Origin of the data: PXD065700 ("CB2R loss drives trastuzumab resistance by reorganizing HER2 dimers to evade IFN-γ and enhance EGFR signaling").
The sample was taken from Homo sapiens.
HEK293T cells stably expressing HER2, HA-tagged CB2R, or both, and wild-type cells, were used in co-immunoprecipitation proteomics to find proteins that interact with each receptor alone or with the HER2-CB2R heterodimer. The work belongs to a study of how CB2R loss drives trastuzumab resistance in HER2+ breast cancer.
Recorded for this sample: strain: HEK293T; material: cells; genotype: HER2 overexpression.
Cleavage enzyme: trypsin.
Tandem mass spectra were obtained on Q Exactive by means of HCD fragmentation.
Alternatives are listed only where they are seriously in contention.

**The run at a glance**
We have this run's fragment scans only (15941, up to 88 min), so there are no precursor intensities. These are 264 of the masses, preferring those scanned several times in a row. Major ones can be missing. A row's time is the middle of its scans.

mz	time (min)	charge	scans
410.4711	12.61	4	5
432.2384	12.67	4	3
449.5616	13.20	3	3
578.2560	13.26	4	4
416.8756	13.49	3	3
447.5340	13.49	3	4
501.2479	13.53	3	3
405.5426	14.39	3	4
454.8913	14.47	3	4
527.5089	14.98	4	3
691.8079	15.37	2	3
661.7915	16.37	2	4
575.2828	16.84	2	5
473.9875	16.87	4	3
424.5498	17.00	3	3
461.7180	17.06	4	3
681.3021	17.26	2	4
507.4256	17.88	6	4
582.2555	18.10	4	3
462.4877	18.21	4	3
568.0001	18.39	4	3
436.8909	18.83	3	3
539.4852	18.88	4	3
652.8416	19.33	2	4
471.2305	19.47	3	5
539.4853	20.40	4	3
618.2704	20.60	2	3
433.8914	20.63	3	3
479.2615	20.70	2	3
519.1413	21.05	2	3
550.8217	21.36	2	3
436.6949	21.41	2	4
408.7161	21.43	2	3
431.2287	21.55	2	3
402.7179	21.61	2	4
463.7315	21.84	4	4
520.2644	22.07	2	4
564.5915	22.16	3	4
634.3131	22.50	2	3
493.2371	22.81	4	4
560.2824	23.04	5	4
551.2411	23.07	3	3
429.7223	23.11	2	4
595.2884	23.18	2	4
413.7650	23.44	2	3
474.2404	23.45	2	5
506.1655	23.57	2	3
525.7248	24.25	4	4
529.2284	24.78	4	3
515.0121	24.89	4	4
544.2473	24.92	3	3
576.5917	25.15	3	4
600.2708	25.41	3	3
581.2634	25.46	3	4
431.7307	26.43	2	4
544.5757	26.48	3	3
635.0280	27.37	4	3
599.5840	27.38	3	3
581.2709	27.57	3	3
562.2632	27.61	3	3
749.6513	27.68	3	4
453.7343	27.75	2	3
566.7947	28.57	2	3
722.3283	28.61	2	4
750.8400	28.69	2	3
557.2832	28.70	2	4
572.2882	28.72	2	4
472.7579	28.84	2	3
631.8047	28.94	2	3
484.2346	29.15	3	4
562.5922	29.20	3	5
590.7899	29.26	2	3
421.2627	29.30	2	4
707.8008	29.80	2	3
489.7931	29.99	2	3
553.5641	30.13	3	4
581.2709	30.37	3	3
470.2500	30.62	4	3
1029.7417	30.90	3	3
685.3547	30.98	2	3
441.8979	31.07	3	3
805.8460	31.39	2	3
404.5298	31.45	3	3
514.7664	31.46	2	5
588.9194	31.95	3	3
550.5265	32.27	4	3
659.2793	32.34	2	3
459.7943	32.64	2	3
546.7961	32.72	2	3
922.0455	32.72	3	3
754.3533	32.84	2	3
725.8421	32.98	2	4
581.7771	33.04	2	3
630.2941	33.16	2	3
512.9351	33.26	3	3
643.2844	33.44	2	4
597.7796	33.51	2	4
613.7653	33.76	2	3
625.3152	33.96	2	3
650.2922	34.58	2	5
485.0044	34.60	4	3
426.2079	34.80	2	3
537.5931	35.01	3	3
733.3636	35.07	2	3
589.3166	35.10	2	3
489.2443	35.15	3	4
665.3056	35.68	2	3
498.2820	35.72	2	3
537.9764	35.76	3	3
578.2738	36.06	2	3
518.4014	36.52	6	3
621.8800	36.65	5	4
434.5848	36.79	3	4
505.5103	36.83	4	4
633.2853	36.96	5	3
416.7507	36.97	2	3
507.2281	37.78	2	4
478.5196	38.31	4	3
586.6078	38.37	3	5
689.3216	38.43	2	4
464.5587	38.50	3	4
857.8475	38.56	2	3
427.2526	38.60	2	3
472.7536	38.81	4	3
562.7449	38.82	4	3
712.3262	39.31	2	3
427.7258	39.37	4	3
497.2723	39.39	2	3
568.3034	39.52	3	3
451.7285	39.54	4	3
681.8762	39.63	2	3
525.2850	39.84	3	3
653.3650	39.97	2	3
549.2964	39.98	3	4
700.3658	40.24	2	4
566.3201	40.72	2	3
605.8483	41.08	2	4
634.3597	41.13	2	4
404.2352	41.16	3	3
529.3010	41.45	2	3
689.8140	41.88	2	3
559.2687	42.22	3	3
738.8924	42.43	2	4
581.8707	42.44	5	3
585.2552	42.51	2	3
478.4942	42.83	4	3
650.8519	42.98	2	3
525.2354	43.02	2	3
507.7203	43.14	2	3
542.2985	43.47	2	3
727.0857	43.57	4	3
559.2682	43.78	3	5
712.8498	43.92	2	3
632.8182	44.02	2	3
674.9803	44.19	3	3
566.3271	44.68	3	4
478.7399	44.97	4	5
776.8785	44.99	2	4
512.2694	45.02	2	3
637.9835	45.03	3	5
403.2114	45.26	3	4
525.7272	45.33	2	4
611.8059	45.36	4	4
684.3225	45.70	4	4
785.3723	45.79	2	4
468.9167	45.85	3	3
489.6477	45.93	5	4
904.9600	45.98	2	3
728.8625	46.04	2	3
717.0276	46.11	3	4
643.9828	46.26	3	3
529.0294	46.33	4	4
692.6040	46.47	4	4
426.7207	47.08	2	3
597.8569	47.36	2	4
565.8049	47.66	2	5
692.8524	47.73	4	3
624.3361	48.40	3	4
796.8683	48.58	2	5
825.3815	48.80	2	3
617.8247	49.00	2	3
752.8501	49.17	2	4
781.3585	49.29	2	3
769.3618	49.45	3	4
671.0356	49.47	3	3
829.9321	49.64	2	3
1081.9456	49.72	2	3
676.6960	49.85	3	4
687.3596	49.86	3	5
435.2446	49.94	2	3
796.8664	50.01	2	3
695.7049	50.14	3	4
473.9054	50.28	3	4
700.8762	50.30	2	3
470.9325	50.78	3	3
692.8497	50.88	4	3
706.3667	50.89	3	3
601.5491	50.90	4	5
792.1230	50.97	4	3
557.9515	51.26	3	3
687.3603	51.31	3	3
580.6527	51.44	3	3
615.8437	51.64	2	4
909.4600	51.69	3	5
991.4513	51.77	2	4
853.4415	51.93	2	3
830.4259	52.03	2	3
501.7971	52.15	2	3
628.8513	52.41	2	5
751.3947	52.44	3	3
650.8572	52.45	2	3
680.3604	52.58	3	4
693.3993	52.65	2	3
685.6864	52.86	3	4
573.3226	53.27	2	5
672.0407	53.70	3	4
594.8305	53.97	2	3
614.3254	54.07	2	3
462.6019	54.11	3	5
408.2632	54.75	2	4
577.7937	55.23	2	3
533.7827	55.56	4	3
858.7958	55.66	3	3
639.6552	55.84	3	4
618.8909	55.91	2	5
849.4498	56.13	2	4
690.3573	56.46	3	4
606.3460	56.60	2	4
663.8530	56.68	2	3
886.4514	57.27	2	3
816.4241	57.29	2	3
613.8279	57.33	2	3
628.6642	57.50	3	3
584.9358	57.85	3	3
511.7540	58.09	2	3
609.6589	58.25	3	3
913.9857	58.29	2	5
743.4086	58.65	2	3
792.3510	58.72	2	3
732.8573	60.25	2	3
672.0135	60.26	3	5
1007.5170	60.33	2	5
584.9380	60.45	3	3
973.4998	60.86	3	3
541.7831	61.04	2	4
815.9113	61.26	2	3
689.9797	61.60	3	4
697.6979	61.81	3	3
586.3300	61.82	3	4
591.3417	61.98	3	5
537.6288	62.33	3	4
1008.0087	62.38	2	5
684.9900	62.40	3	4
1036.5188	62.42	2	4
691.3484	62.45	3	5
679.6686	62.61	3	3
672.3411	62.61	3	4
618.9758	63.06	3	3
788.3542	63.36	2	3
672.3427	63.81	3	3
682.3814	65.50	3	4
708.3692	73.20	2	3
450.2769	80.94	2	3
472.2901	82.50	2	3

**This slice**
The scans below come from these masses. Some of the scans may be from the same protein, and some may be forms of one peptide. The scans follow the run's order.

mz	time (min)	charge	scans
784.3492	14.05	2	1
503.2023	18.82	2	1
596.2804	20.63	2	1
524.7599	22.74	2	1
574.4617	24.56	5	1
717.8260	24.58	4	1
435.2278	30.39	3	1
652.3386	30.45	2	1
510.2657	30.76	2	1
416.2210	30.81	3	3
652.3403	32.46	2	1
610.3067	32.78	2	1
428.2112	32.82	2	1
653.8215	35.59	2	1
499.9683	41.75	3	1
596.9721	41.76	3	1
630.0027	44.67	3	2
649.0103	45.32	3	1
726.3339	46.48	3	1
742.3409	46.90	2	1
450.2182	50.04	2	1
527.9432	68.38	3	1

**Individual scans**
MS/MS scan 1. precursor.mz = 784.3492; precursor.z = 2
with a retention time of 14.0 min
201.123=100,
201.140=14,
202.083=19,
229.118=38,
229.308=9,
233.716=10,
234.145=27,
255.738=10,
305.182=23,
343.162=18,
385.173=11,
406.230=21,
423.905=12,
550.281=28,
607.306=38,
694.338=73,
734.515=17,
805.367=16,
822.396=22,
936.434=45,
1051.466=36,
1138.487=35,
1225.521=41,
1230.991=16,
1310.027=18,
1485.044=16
Identified fragments: {"y2 +SK": 234.145, "y3 +A": 305.182, "y4 +T": 406.230, "y6 +GS": 550.281, "y7 +G": 607.306, "y8 +S": 694.338, "y9 +Q": 822.396, "y10 +N": 936.434, "y11 +D": 1051.466, "y12 +S": 1138.487, "y13 +S": 1225.521, "b2 +DL": 229.118, "b3 +N": 343.162, "y9-NH3": 805.367, "a2": 201.123, "int. NS": 202.083}
Peptide: DLNSSDNQSGGSTASK, 99%

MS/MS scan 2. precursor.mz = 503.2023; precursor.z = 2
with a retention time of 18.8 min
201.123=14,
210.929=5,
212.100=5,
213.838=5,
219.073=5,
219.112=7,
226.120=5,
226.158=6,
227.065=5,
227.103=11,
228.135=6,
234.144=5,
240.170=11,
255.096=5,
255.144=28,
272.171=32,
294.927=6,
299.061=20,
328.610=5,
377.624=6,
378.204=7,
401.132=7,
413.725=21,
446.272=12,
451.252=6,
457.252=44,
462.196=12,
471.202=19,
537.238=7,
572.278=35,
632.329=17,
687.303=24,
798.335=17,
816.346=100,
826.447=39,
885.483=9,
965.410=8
Identified fragments: {"y2 +PR": 272.171, "y4 +GQ": 457.252, "y5 +D": 572.278, "y6 +D": 687.303, "y7 +E": 816.346, "y2-NH3": 255.144, "y7-H2O": 798.335, "b2-CH4SO": 255.096, "precursor-CH4SO 2+": 471.202, "int. QP": 226.120}
Peptide: (ac)-M(ox)EDDGQPR, 99%

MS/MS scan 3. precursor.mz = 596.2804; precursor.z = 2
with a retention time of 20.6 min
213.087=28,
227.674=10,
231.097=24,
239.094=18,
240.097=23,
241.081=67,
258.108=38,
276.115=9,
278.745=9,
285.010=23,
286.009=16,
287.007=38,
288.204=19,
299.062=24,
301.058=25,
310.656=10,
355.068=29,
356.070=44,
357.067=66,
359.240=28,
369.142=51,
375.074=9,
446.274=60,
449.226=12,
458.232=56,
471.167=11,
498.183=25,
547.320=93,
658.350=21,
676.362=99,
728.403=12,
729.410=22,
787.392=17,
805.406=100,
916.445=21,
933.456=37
Identified fragments: {"y2 +IR": 288.204, "y3 +A": 359.240, "y4 +S": 446.274, "y5 +T": 547.320, "y6 +E": 676.362, "y7 +E": 805.406, "y8 +Q": 933.456, "y6-H2O": 658.350, "y7-H2O": 787.392, "y8-NH3": 916.445, "y8-H2O 2+": 458.232, "b2-H2O": 241.081, "b3-H2O": 369.142, "b4-H2O": 498.183, "a2": 231.097, "int. EQ-H2O": 240.097, "int. EQ": 258.108}
Peptide: EEQEETSAIR, 99%

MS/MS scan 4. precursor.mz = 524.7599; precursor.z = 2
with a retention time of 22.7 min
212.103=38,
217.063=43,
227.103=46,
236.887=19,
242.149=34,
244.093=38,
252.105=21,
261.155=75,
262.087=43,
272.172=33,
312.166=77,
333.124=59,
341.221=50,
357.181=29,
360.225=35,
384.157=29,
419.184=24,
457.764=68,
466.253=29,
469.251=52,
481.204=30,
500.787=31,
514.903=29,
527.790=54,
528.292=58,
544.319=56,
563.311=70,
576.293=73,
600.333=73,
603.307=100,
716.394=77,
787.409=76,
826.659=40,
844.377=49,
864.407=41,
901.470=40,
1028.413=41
Identified fragments: {"y2 +NK": 261.155, "y3 +V": 360.225, "y5 +NE": 603.307, "y6 +L": 716.394, "y8 +NA": 901.470, "b2 +M(ox)N": 262.087, "b3 +A": 333.124}
Peptide: M(ox)NALNEVNK, 99%

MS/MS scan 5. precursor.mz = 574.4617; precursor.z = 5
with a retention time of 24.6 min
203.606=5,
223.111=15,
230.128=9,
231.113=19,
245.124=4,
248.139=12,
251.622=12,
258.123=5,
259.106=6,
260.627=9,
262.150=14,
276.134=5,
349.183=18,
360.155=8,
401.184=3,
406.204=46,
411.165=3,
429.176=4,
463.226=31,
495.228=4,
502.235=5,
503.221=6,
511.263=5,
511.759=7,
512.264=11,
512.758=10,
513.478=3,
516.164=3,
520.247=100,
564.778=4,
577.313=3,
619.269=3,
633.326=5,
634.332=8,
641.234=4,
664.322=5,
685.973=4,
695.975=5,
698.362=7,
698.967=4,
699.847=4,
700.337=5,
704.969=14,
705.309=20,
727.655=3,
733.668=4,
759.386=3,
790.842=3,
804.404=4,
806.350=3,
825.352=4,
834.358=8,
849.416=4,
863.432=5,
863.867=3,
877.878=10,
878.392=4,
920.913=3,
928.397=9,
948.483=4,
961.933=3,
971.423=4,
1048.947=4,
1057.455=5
Identified fragments: {"y2 +SR": 262.150, "y3 +S": 349.183, "y4 +G": 406.204, "y4 2+": 203.606, "y5 +G": 463.226, "y6 +G": 520.247, "y6 2+": 260.627, "y7 +I": 633.326, "y10 +GGG": 804.404, "y2-NH3": 245.124, "y5-H2O 2+": 223.111, "y6-H2O": 502.235, "y6-NH3": 503.221, "y6-H2O 2+": 251.622}
Peptide: TTC(cam)SRQ(deam)FTSSSSMKGSC(cam)GIGGGIGGGSSR, 75% or TTC(cam)SRQFTSSSSMKGSC(cam)GIGGGIGGGSSR with an M+1 precursor, 15% or something else, 10%
Deamidation and a 13C precursor both add about 1 Da.

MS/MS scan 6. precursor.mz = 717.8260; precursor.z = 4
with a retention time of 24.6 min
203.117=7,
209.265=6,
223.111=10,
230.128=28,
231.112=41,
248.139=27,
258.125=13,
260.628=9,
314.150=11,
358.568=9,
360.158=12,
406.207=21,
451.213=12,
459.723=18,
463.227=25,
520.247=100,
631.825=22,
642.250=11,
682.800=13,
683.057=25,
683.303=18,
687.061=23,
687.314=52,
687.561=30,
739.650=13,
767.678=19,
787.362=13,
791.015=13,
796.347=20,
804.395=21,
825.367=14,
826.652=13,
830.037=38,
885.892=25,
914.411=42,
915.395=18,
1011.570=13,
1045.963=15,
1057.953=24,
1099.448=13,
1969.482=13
Identified fragments: {"y4": 406.207, "y5 +G": 463.227, "y6 +G": 520.247, "y6 2+": 260.628, "y10": 804.395, "y5-H2O 2+": 223.111, "y10-NH3": 787.362}
Peptide: TTC(cam)SRQ(deam)FTSSSSMKGSC(cam)GIGGGIGGGSSR, 45% or TTC(cam)SRQFTSSSSMKGSC(cam)GIGGGIGGGSSR with an M+1 precursor, 10% or something else, 45%
Deamidation and a 13C precursor both add about 1 Da.

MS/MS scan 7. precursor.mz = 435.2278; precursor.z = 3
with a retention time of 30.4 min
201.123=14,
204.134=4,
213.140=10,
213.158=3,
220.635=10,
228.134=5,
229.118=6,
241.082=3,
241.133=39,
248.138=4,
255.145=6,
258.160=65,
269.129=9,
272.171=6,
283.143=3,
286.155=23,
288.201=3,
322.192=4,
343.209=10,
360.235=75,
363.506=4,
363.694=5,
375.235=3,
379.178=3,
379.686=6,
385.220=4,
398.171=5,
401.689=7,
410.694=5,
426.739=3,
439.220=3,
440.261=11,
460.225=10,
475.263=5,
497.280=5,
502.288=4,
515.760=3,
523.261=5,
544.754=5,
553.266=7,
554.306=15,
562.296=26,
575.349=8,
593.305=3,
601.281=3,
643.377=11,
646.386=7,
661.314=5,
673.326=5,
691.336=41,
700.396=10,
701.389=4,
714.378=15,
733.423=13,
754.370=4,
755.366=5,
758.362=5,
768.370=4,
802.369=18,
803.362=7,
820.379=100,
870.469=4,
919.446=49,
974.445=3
Identified fragments: {"y2 +K(cam)R": 360.235, "y3 +D": 475.263, "y4 +S": 562.296, "y5 +E": 691.336, "y6 +E": 820.379, "y6 2+": 410.694, "y7 +V": 919.446, "y7 2+": 460.225, "y8 2+ +W": 553.266, "b3 +VVW": 385.220, "y2-NH3": 343.209, "y5-H2O": 673.326, "y6-H2O": 802.369, "y6-H2O 2+": 401.689, "y8-NH3 2+": 544.754, "int. VE-CO": 201.123, "int. VE": 229.118, "int. VW-CO": 258.160, "int. VW": 286.155}
Peptide: VVWVEESDK(cam)R, 75% or something else, 25%

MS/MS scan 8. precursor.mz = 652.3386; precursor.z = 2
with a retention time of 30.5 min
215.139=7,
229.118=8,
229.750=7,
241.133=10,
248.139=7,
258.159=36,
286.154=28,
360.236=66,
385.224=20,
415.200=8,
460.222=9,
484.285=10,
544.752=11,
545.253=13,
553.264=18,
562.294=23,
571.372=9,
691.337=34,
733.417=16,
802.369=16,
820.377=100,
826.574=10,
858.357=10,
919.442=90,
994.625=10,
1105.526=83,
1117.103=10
Identified fragments: {"y2 +K(cam)R": 360.236, "y4 +SD": 562.294, "y5 +E": 691.337, "y6 +E": 820.377, "y7 +V": 919.442, "y7 2+": 460.222, "y8 +W": 1105.526, "y8 2+": 553.264, "b3 +VVW": 385.224, "b4 +V": 484.285, "y6-H2O": 802.369, "y8-NH3 2+": 544.752, "int. VE": 229.118, "int. VW-CO": 258.159, "int. VW": 286.154, "int. WVE": 415.200, "y8-NH3 2+ isotope": 545.253}
Peptide: VVWVEESDK(cam)R, 75% or something else, 25%

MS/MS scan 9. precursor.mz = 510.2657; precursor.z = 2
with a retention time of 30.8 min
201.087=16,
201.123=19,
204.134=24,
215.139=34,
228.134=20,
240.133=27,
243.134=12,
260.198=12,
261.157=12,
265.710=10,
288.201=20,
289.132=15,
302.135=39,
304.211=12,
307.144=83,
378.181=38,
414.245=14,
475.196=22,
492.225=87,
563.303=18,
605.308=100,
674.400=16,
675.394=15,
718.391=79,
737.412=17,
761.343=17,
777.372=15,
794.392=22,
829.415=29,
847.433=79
Identified fragments: {"y2 +C(cam)K": 307.144, "y3 +A": 378.181, "y4 +N": 492.225, "y5 +L": 605.308, "y6 +L": 718.391, "y7 +E": 847.433, "b3 +TAE": 302.135, "y2-H2O": 289.132, "y4-NH3": 475.196, "int. AE": 201.087, "int. EL-CO": 215.139, "int. LN": 228.134, "int. EL": 243.134}
Peptide: TAELLNAC(cam)K, 99%

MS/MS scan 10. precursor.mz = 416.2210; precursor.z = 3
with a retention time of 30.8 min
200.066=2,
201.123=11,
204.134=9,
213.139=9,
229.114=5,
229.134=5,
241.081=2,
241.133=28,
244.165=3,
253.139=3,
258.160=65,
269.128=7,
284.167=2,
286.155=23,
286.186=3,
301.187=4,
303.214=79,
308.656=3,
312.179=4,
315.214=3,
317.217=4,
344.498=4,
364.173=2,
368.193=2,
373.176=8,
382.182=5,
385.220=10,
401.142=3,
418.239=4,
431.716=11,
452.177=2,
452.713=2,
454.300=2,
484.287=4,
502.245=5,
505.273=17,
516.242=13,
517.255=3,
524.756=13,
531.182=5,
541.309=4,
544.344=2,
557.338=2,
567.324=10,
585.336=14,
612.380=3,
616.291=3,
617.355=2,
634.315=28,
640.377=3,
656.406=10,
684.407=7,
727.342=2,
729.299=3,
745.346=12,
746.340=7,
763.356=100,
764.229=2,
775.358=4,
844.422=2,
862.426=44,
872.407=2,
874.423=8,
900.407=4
Identified fragments: {"y2 +KR": 303.214, "y3 +D": 418.239, "y4 +S": 505.273, "y4 2+": 253.139, "y5 +E": 634.315, "y6 +E": 763.356, "y6 2+": 382.182, "y7 +V": 862.426, "y7 2+": 431.716, "y8 2+ +W": 524.756, "b3 +VVW": 385.220, "b4 +V": 484.287, "y2-NH3": 286.186, "y5-H2O 2+": 308.656, "y6-H2O": 745.346, "y6-H2O 2+": 373.176, "y7-H2O": 844.422, "y8-NH3 2+": 516.242, "int. VW-CO": 258.160, "int. VW": 286.155}
Peptide: VVWVEESDKR, 99%

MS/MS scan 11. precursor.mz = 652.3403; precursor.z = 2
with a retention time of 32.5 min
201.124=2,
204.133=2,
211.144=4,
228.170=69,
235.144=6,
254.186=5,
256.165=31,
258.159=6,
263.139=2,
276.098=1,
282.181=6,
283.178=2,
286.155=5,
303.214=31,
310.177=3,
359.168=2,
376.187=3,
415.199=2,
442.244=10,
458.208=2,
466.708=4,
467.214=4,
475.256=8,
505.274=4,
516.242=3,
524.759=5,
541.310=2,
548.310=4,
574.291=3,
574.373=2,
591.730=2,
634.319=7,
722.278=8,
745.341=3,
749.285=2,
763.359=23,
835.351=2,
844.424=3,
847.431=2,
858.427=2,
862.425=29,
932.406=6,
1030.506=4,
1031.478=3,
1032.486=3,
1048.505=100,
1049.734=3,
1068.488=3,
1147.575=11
Relative to scan 10, the neutral mass is about 57.02 Da heavier. Shared peaks include scan 10's y2, y4, y5, y6, y7 and y8 2+. Moved by the same mass: that scan's b3 to 442.244, b4 to 541.310.
Identified fragments: {"y2 +KR": 303.214, "y4 +SD": 505.274, "y5 +E": 634.319, "y6 +E": 763.359, "y7 +V": 862.425, "y8 +W": 1048.505, "y8 2+": 524.759, "y9 +V": 1147.575, "y9 2+": 574.291, "b2 +(cam)-VV": 256.165, "b3 +W": 442.244, "b4 +V": 541.310, "y6-H2O": 745.341, "y7-H2O": 844.424, "y8-NH3": 1031.478, "y8-NH3 2+": 516.242, "a2": 228.170, "int. VW-CO": 258.159, "int. VW": 286.155, "int. WVE": 415.199, "y8-NH3 isotope": 1032.486}
Peptide: (cam)-VVWVEESDKR, 80% or something else, 20%

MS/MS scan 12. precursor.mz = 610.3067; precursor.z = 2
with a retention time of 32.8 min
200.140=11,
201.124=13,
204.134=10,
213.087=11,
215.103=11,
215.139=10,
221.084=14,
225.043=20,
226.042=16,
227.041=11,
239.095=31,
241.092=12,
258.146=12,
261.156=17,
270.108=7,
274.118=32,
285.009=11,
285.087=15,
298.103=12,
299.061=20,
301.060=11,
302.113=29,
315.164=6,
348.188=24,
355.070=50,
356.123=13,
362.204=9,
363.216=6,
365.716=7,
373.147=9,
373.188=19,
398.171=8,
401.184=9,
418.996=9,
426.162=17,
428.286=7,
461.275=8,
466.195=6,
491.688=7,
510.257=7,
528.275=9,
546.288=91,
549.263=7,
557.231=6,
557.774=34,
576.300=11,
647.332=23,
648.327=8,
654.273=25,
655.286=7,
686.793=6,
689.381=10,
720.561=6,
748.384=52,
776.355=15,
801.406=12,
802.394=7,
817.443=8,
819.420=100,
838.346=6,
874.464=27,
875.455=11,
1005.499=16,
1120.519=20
Identified fragments: {"y3 +SQK": 362.204, "y5 +PS": 546.288, "y6 +T": 647.332, "y7 +T": 748.384, "y8 +A": 819.420, "y9 +W": 1005.499, "y10 +N(deam)": 1120.519, "b2 +VN(deam)": 215.103, "b3 +W": 401.184, "y2-NH3": 258.146, "y5-H2O": 528.275, "y6-H2O 2+": 315.164, "y8-H2O": 801.406, "y8-NH3": 802.394, "a3": 373.188}
Peptide: VN(deam)WATTPSSQK, 99%

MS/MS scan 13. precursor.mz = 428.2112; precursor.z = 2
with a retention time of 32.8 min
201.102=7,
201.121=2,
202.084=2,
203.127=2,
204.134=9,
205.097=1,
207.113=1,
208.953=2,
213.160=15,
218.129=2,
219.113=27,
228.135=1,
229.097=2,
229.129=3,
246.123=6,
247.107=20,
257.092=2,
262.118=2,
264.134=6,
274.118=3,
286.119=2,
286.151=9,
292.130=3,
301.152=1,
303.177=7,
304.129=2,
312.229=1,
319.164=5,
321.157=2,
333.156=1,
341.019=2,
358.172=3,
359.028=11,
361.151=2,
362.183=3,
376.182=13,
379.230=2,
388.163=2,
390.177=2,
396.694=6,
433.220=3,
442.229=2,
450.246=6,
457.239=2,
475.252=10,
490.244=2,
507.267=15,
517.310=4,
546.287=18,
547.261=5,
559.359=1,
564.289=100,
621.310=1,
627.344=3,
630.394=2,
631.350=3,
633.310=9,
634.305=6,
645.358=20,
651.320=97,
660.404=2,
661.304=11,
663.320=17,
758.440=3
Identified fragments: {"y3 +GAR": 303.177, "y4 +F": 450.246, "y5 +G": 507.267, "y6 +G": 564.289, "y7 +S": 651.320, "b1 +(cam)-F": 205.097, "b2 +S": 292.130, "y2-NH3": 229.129, "y3-NH3": 286.151, "y4-NH3": 433.220, "y5-NH3": 490.244, "y6-NH3": 547.261, "y7-H2O": 633.310, "b2-H2O": 274.118, "b4-H2O": 388.163, "a2": 264.134, "a3": 321.157, "int. SGG": 202.084, "int. GGF": 262.118, "int. GFGA": 333.156}
Peptide: (cam)-FSGGFGAR, 90%

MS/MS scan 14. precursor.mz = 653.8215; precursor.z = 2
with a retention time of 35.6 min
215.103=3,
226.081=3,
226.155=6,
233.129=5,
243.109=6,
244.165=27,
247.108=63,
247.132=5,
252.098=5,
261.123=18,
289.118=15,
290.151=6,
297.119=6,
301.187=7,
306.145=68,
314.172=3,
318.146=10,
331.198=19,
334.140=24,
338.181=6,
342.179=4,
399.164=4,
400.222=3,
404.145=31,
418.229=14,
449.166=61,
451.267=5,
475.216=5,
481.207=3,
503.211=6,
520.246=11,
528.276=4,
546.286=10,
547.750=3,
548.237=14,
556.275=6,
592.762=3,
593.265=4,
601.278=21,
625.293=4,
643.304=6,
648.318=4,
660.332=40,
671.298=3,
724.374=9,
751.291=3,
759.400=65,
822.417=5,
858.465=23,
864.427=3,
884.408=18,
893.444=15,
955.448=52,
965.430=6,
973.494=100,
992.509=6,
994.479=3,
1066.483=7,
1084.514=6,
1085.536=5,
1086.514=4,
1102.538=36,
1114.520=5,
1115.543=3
Identified fragments: {"y2 +PK": 244.165, "y3 +S": 331.198, "y4 +S": 418.229, "y5 +Q": 546.286, "y6 +N": 660.332, "y7 +V": 759.400, "y8 +V": 858.465, "y9 +D": 973.494, "y10 +E": 1102.538, "b2 +(cam)-FE": 334.140, "b3 +D": 449.166, "b4 +V": 548.237, "y2-H2O": 226.155, "y3-NH3": 314.172, "y4-H2O": 400.222, "y5-H2O": 528.276, "y6-NH3": 643.304, "a2": 306.145, "int. DV": 215.103, "int. NQ": 243.109, "int. VNQ": 342.179}
Peptide: (cam)-FEDVVNQSSPK, 90%

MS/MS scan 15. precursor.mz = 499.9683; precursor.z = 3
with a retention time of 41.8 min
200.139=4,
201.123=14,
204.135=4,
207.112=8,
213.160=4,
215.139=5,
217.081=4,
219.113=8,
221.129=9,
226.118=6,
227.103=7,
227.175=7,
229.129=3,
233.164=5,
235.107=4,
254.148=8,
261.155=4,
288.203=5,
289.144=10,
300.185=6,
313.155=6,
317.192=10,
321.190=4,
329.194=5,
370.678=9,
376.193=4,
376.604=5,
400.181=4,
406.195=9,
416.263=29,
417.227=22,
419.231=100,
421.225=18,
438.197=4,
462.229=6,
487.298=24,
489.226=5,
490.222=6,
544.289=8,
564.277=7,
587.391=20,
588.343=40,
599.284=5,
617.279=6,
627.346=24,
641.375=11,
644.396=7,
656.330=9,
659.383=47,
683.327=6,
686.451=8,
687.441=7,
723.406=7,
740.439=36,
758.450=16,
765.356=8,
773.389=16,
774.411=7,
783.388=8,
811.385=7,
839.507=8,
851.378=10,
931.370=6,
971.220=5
Identified fragments: {"y3 +AAR": 317.192, "y4 +V": 416.263, "y5 +A": 487.298, "y6 +T": 588.343, "y7 +A": 659.383, "y8 +V": 758.450, "b6": 627.346, "b7 +L": 740.439, "b8 +V": 839.507, "y2-NH3": 229.129, "y7-H2O": 641.375, "y7-H2O 2+": 321.190, "b3-NH3": 313.155, "b4-NH3": 400.181, "b7-NH3": 723.406}
Peptide: (cam)-SGKSPILVATAVAAR, 25% or SGK(cam)SPILVATAVAAR, 10% or something else, 65%
The fragments leave the site open.

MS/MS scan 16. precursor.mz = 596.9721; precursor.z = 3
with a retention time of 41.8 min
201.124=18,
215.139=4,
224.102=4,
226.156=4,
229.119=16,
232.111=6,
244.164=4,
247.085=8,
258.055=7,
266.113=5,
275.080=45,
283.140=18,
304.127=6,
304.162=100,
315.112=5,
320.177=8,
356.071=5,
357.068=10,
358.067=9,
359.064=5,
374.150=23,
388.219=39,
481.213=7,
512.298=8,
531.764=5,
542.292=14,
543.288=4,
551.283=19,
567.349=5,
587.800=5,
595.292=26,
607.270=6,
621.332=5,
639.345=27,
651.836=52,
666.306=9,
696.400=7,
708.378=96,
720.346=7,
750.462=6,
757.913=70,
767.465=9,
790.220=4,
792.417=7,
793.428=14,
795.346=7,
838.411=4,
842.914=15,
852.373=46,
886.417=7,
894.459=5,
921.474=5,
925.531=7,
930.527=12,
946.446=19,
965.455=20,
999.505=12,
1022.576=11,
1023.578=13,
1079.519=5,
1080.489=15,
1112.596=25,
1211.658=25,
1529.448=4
Identified fragments: {"y2 +ER": 304.162, "y5 +STD": 607.270, "y6 +I": 720.346, "y8 +PE": 946.446, "y10 2+ +SR": 595.292, "y11 2+ +L": 651.836, "y12 2+ +L": 708.378, "y13 2+ +V": 757.913, "b2 +NC(cam)": 275.080, "b3 +V": 374.150, "b2-NH3": 258.055, "a2": 247.085, "int. LS": 201.124}
Peptide: NC(cam)VLLSRPEISTDER, 99%

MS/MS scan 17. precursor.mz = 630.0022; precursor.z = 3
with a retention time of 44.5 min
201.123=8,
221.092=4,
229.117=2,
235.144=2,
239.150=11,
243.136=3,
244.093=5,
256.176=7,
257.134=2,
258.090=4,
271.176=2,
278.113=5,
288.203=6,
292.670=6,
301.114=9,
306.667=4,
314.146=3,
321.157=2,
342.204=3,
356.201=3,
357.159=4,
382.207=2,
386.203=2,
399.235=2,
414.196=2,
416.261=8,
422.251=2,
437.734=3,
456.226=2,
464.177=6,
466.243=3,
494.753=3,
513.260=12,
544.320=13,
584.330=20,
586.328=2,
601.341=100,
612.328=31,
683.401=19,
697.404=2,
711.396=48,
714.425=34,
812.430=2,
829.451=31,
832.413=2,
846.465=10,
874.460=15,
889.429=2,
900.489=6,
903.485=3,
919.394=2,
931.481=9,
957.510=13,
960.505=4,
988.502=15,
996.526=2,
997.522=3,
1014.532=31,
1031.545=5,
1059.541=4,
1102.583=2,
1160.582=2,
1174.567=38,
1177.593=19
Identified fragments: {"y2 +IR": 288.203, "y3 +Q": 416.261, "y4 +Q": 544.320, "y5 +G": 601.341, "y6 +I": 714.425, "y7 +D": 829.451, "y8 +A": 900.489, "y9 +G": 957.510, "y10 +G": 1014.532, "y11 +Y": 1177.593, "b2 +VR": 256.176, "b4 +PC(cam)": 513.260, "b4 2+": 257.134, "b5 +V": 612.328, "b5 2+": 306.667, "b6 +V": 711.396, "b6 2+": 356.201, "b7 +Y": 874.460, "b7 2+": 437.734, "b8 +G": 931.481, "b8 2+": 466.243, "b9 +G": 988.502, "b9 2+": 494.753, "b10 +A": 1059.541, "b11 +D": 1174.567, "y2-NH3": 271.176, "y3-NH3": 399.235, "y6-NH3": 697.404, "y7-NH3": 812.430, "y10-H2O": 996.526, "b2-NH3": 239.150, "a5": 584.330, "a6": 683.401, "a7": 846.465, "a8": 903.485, "a9": 960.505, "a10": 1031.545, "int. DI-CO": 201.123, "int. YG": 221.092, "int. DI": 229.117, "int. GAD": 244.093, "int. PC(cam)": 258.090, "int. YGG": 278.113, "int. GGAD": 301.114, "int. GQQ": 314.146, "int. PC(cam)V": 357.159, "int. DIGQ": 414.196, "int. PC(cam)VV": 456.226}
Peptide: VRPC(cam)VVYGGADIGQQIR, 99%

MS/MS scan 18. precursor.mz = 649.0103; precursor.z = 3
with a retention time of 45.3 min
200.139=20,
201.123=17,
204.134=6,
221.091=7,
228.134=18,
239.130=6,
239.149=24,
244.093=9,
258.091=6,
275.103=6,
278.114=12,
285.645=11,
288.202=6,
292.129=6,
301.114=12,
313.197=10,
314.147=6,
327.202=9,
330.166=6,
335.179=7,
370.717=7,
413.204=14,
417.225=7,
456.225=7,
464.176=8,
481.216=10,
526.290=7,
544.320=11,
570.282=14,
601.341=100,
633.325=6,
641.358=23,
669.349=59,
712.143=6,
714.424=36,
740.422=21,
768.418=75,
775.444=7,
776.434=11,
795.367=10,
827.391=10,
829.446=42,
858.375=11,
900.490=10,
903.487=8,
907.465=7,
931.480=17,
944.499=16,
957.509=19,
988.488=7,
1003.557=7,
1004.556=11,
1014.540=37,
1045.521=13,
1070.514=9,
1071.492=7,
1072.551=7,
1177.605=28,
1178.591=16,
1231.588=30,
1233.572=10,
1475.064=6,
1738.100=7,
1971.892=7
Relative to scan 17, the neutral mass is about 57.02 Da heavier. Shared peaks include that scan's y4, y5, y6, y7, y8, y9, y10 and y11. Moved by the same mass, divided by the ion's charge: that scan's b2 to 313.197, b4 to 570.282, b4 2+ to 285.645, b5 to 669.349, b5 2+ to 335.179.
Identified fragments: {"y2 +IR": 288.202, "y4 +QQ": 544.320, "y5 +G": 601.341, "y6 +I": 714.424, "y7 +D": 829.446, "y8 +A": 900.490, "y9 +G": 957.509, "y10 +G": 1014.540, "y11 +Y": 1177.605, "b2 +(cam)-VR": 313.197, "b4 +PC(cam)": 570.282, "b4 2+": 285.645, "b5 +V": 669.349, "b5 2+": 335.179, "b6 +V": 768.418, "b7 +Y": 931.480, "b9 +GG": 1045.521, "b11 +AD": 1231.588, "a5": 641.358, "a6": 740.422, "a7": 903.487, "int. YG": 221.091, "int. GAD": 244.093, "int. PC(cam)": 258.091, "int. YGG": 278.114, "int. GGAD": 301.114, "int. GQQ": 314.147, "int. PC(cam)VV": 456.225}
Peptide: (cam)-VRPC(cam)VVYGGADIGQQIR, 70% or something else, 30%

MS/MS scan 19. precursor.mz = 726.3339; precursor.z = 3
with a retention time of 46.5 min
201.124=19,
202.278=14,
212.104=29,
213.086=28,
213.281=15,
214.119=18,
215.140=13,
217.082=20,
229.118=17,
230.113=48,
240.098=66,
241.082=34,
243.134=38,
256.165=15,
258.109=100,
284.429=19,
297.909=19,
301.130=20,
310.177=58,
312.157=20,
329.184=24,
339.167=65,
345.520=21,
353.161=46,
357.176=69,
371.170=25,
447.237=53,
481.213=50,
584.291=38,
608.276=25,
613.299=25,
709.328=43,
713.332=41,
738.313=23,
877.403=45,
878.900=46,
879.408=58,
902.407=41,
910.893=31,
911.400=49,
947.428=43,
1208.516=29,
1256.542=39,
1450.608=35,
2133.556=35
Identified fragments: {"y2 +YK": 310.177, "y3 +H": 447.237, "y4 +H": 584.291, "y5 +E": 713.332, "y7 +AY": 947.428, "y9 +NM(ox)": 1208.516, "y14 2+": 910.893, "b2 +QE": 258.109, "b3 +V": 357.176, "y14-CH4SO 2+": 878.900, "y14-NH3 2+": 902.407, "b2-H2O": 240.098, "b2-NH3": 241.082, "b3-H2O": 339.167, "b6-H2O": 709.328, "a2": 230.113, "a3": 329.184, "int. EV-CO": 201.124, "int. LE-CO": 215.140, "int. EV": 229.118, "int. LE": 243.134, "int. HY": 301.130, "int. PSW-H2O": 353.161, "int. PSW": 371.170, "int. PSWLE": 613.299, "y14-CH4SO 2+ isotope": 879.408, "y14 2+ isotope": 911.400}
Peptide: QEVPSWLENM(ox)AYEHHYK, 99%

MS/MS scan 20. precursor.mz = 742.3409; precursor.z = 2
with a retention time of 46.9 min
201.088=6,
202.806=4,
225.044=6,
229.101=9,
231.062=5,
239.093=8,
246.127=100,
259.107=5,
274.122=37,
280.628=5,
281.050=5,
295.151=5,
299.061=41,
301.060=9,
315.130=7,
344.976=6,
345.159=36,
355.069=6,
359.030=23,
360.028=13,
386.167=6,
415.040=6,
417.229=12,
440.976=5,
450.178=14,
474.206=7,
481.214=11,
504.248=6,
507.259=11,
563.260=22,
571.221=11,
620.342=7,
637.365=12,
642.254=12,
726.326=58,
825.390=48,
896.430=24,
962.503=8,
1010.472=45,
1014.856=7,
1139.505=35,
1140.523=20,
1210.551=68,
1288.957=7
Identified fragments: {"y3 +C(cam)DR": 450.178, "y4 +L": 563.260, "y5 +Y": 726.326, "y6 +V": 825.390, "y7 +A": 896.430, "y8 +N": 1010.472, "y9 +E": 1139.505, "y10 +A": 1210.551, "b2 +C(cam)L": 274.122, "b3 +A": 345.159, "b4 +E": 474.206, "b5-NH3": 571.221, "b6-NH3": 642.254, "a2": 246.127, "int. AE": 201.088, "int. AEN": 315.130, "int. AENA": 386.167}
Peptide: C(cam)LAENAVYLC(cam)DR, 99%

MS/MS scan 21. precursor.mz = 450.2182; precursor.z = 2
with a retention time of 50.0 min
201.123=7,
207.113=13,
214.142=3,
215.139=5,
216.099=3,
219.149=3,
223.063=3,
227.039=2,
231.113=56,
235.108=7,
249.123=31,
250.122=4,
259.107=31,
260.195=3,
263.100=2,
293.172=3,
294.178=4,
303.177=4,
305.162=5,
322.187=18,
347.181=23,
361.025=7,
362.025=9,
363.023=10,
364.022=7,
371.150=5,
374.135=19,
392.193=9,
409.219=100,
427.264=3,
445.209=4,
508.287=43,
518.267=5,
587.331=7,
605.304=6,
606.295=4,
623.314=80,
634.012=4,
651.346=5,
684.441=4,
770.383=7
Identified fragments: {"y2 +FR": 322.187, "y3 +S": 409.219, "y4 +V": 508.287, "y5 +D": 623.314, "y6 +F": 770.383, "y2-NH3": 305.162, "y3-NH3": 392.193, "y5-H2O": 605.304, "b2-H2O": 259.107, "b3-H2O": 374.135, "a2": 249.123, "int. SF-CO": 207.113, "int. SF": 235.108, "int. FD": 263.100}
Peptide: EFDVSFR, 99%

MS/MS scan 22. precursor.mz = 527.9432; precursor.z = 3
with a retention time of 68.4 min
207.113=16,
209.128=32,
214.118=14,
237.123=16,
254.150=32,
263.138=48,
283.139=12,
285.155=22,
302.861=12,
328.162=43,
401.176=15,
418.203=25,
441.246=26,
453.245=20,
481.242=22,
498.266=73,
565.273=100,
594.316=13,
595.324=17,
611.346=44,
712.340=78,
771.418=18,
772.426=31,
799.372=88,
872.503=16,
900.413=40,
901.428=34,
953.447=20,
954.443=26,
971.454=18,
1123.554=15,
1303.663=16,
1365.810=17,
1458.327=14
Identified fragments: {"y3 +NER": 418.203, "y4 +F": 565.273, "y4 2+": 283.139, "y5 +F": 712.340, "y6 +S": 799.372, "y7 +T": 900.413, "y8 +A": 971.454, "b2 +(cam)-VG": 214.118, "b3 +N": 328.162, "b4 +L": 441.246, "b5 +G": 498.266, "b6 +L": 611.346, "y3-NH3": 401.176, "y8-H2O": 953.447, "y10-H2O": 1123.554, "b5-NH3": 481.242, "b6-NH3": 594.316, "int. GNL": 285.155}
Peptide: (cam)-VGNLGLATSFFNER, 75% or something else, 25%

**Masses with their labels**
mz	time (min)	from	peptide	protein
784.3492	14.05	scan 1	DLNSSDNQSGGSTASK	DDX3X
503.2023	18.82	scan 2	(ac)-M(ox)EDDGQPR	TIAL1
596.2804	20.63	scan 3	EEQEETSAIR	SEC24D
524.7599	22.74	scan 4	M(ox)NALNEVNK	USP9X
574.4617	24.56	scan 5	TTC(cam)SRQ(deam)FTSSSSMKGSC(cam)GIGGGIGGGSSR (uncertain)	KRT14 (or a close relative), a contaminant
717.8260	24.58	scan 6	TTC(cam)SRQ(deam)FTSSSSMKGSC(cam)GIGGGIGGGSSR (only a guess)	KRT14 (or a close relative), a contaminant, if the peptide is right
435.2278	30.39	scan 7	VVWVEESDK(cam)R (uncertain)	DDX3X, if the peptide is right
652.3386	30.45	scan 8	VVWVEESDK(cam)R (uncertain)	DDX3X, if the peptide is right
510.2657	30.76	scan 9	TAELLNAC(cam)K	DARS2
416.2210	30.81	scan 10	VVWVEESDKR	DDX3X
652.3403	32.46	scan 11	(cam)-VVWVEESDKR (uncertain)	DDX3X, if the peptide is right
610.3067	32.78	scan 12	VN(deam)WATTPSSQK	TIAL1 (or a close relative)
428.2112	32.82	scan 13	(cam)-FSGGFGAR	DDX3X (or a close relative)
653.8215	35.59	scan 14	(cam)-FEDVVNQSSPK	TIAL1
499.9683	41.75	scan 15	(cam)-SGKSPILVATAVAAR (only a guess)	DDX3X (or a close relative), if the peptide is right
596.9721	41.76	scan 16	NC(cam)VLLSRPEISTDER	SEC24D
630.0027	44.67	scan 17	VRPC(cam)VVYGGADIGQQIR	DDX3X (or a close relative)
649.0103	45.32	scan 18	(cam)-VRPC(cam)VVYGGADIGQQIR (uncertain)	DDX3X (or a close relative), if the peptide is right
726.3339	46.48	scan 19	QEVPSWLENM(ox)AYEHHYK	DDX3X (or a close relative)
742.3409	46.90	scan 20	C(cam)LAENAVYLC(cam)DR	USP9X (or a close relative)
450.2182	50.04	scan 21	EFDVSFR	ZCCHC3
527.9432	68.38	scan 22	(cam)-VGNLGLATSFFNER (uncertain)	DDX3X, if the peptide is right

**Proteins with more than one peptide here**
- Scans 1, 10, 13, 17 and 19: 5 peptides of ATP-dependent RNA helicase DDX3X (DDX3X, O00571). These scans cover residues 20-35, 295-311, 419-428, 565-581 and 593-600 of its 662 residues. 3 of the peptides could also come from a close relative. Scans 7, 8, 11, 15, 18 and 22 may belong here too.
- Scans 2, 12 and 14: 3 peptides of Nucleolysin TIAR (TIAL1, Q01085). These scans cover residues 2-9, 80-90 and 193-203 of its 375 residues. 1 of the peptides could also come from a close relative.
- Scans 3 and 16: 2 peptides of Protein transport protein Sec24D (SEC24D, O94855). These scans cover residues 475-484 and 852-866 of its 1032 residues.
- Scans 4 and 20: 2 peptides of Ubiquitin carboxyl-terminal hydrolase 9X (USP9X, Q93008). These scans cover residues 352-360 and 683-694 of its 2554 residues. 1 of the peptides could also come from a close relative.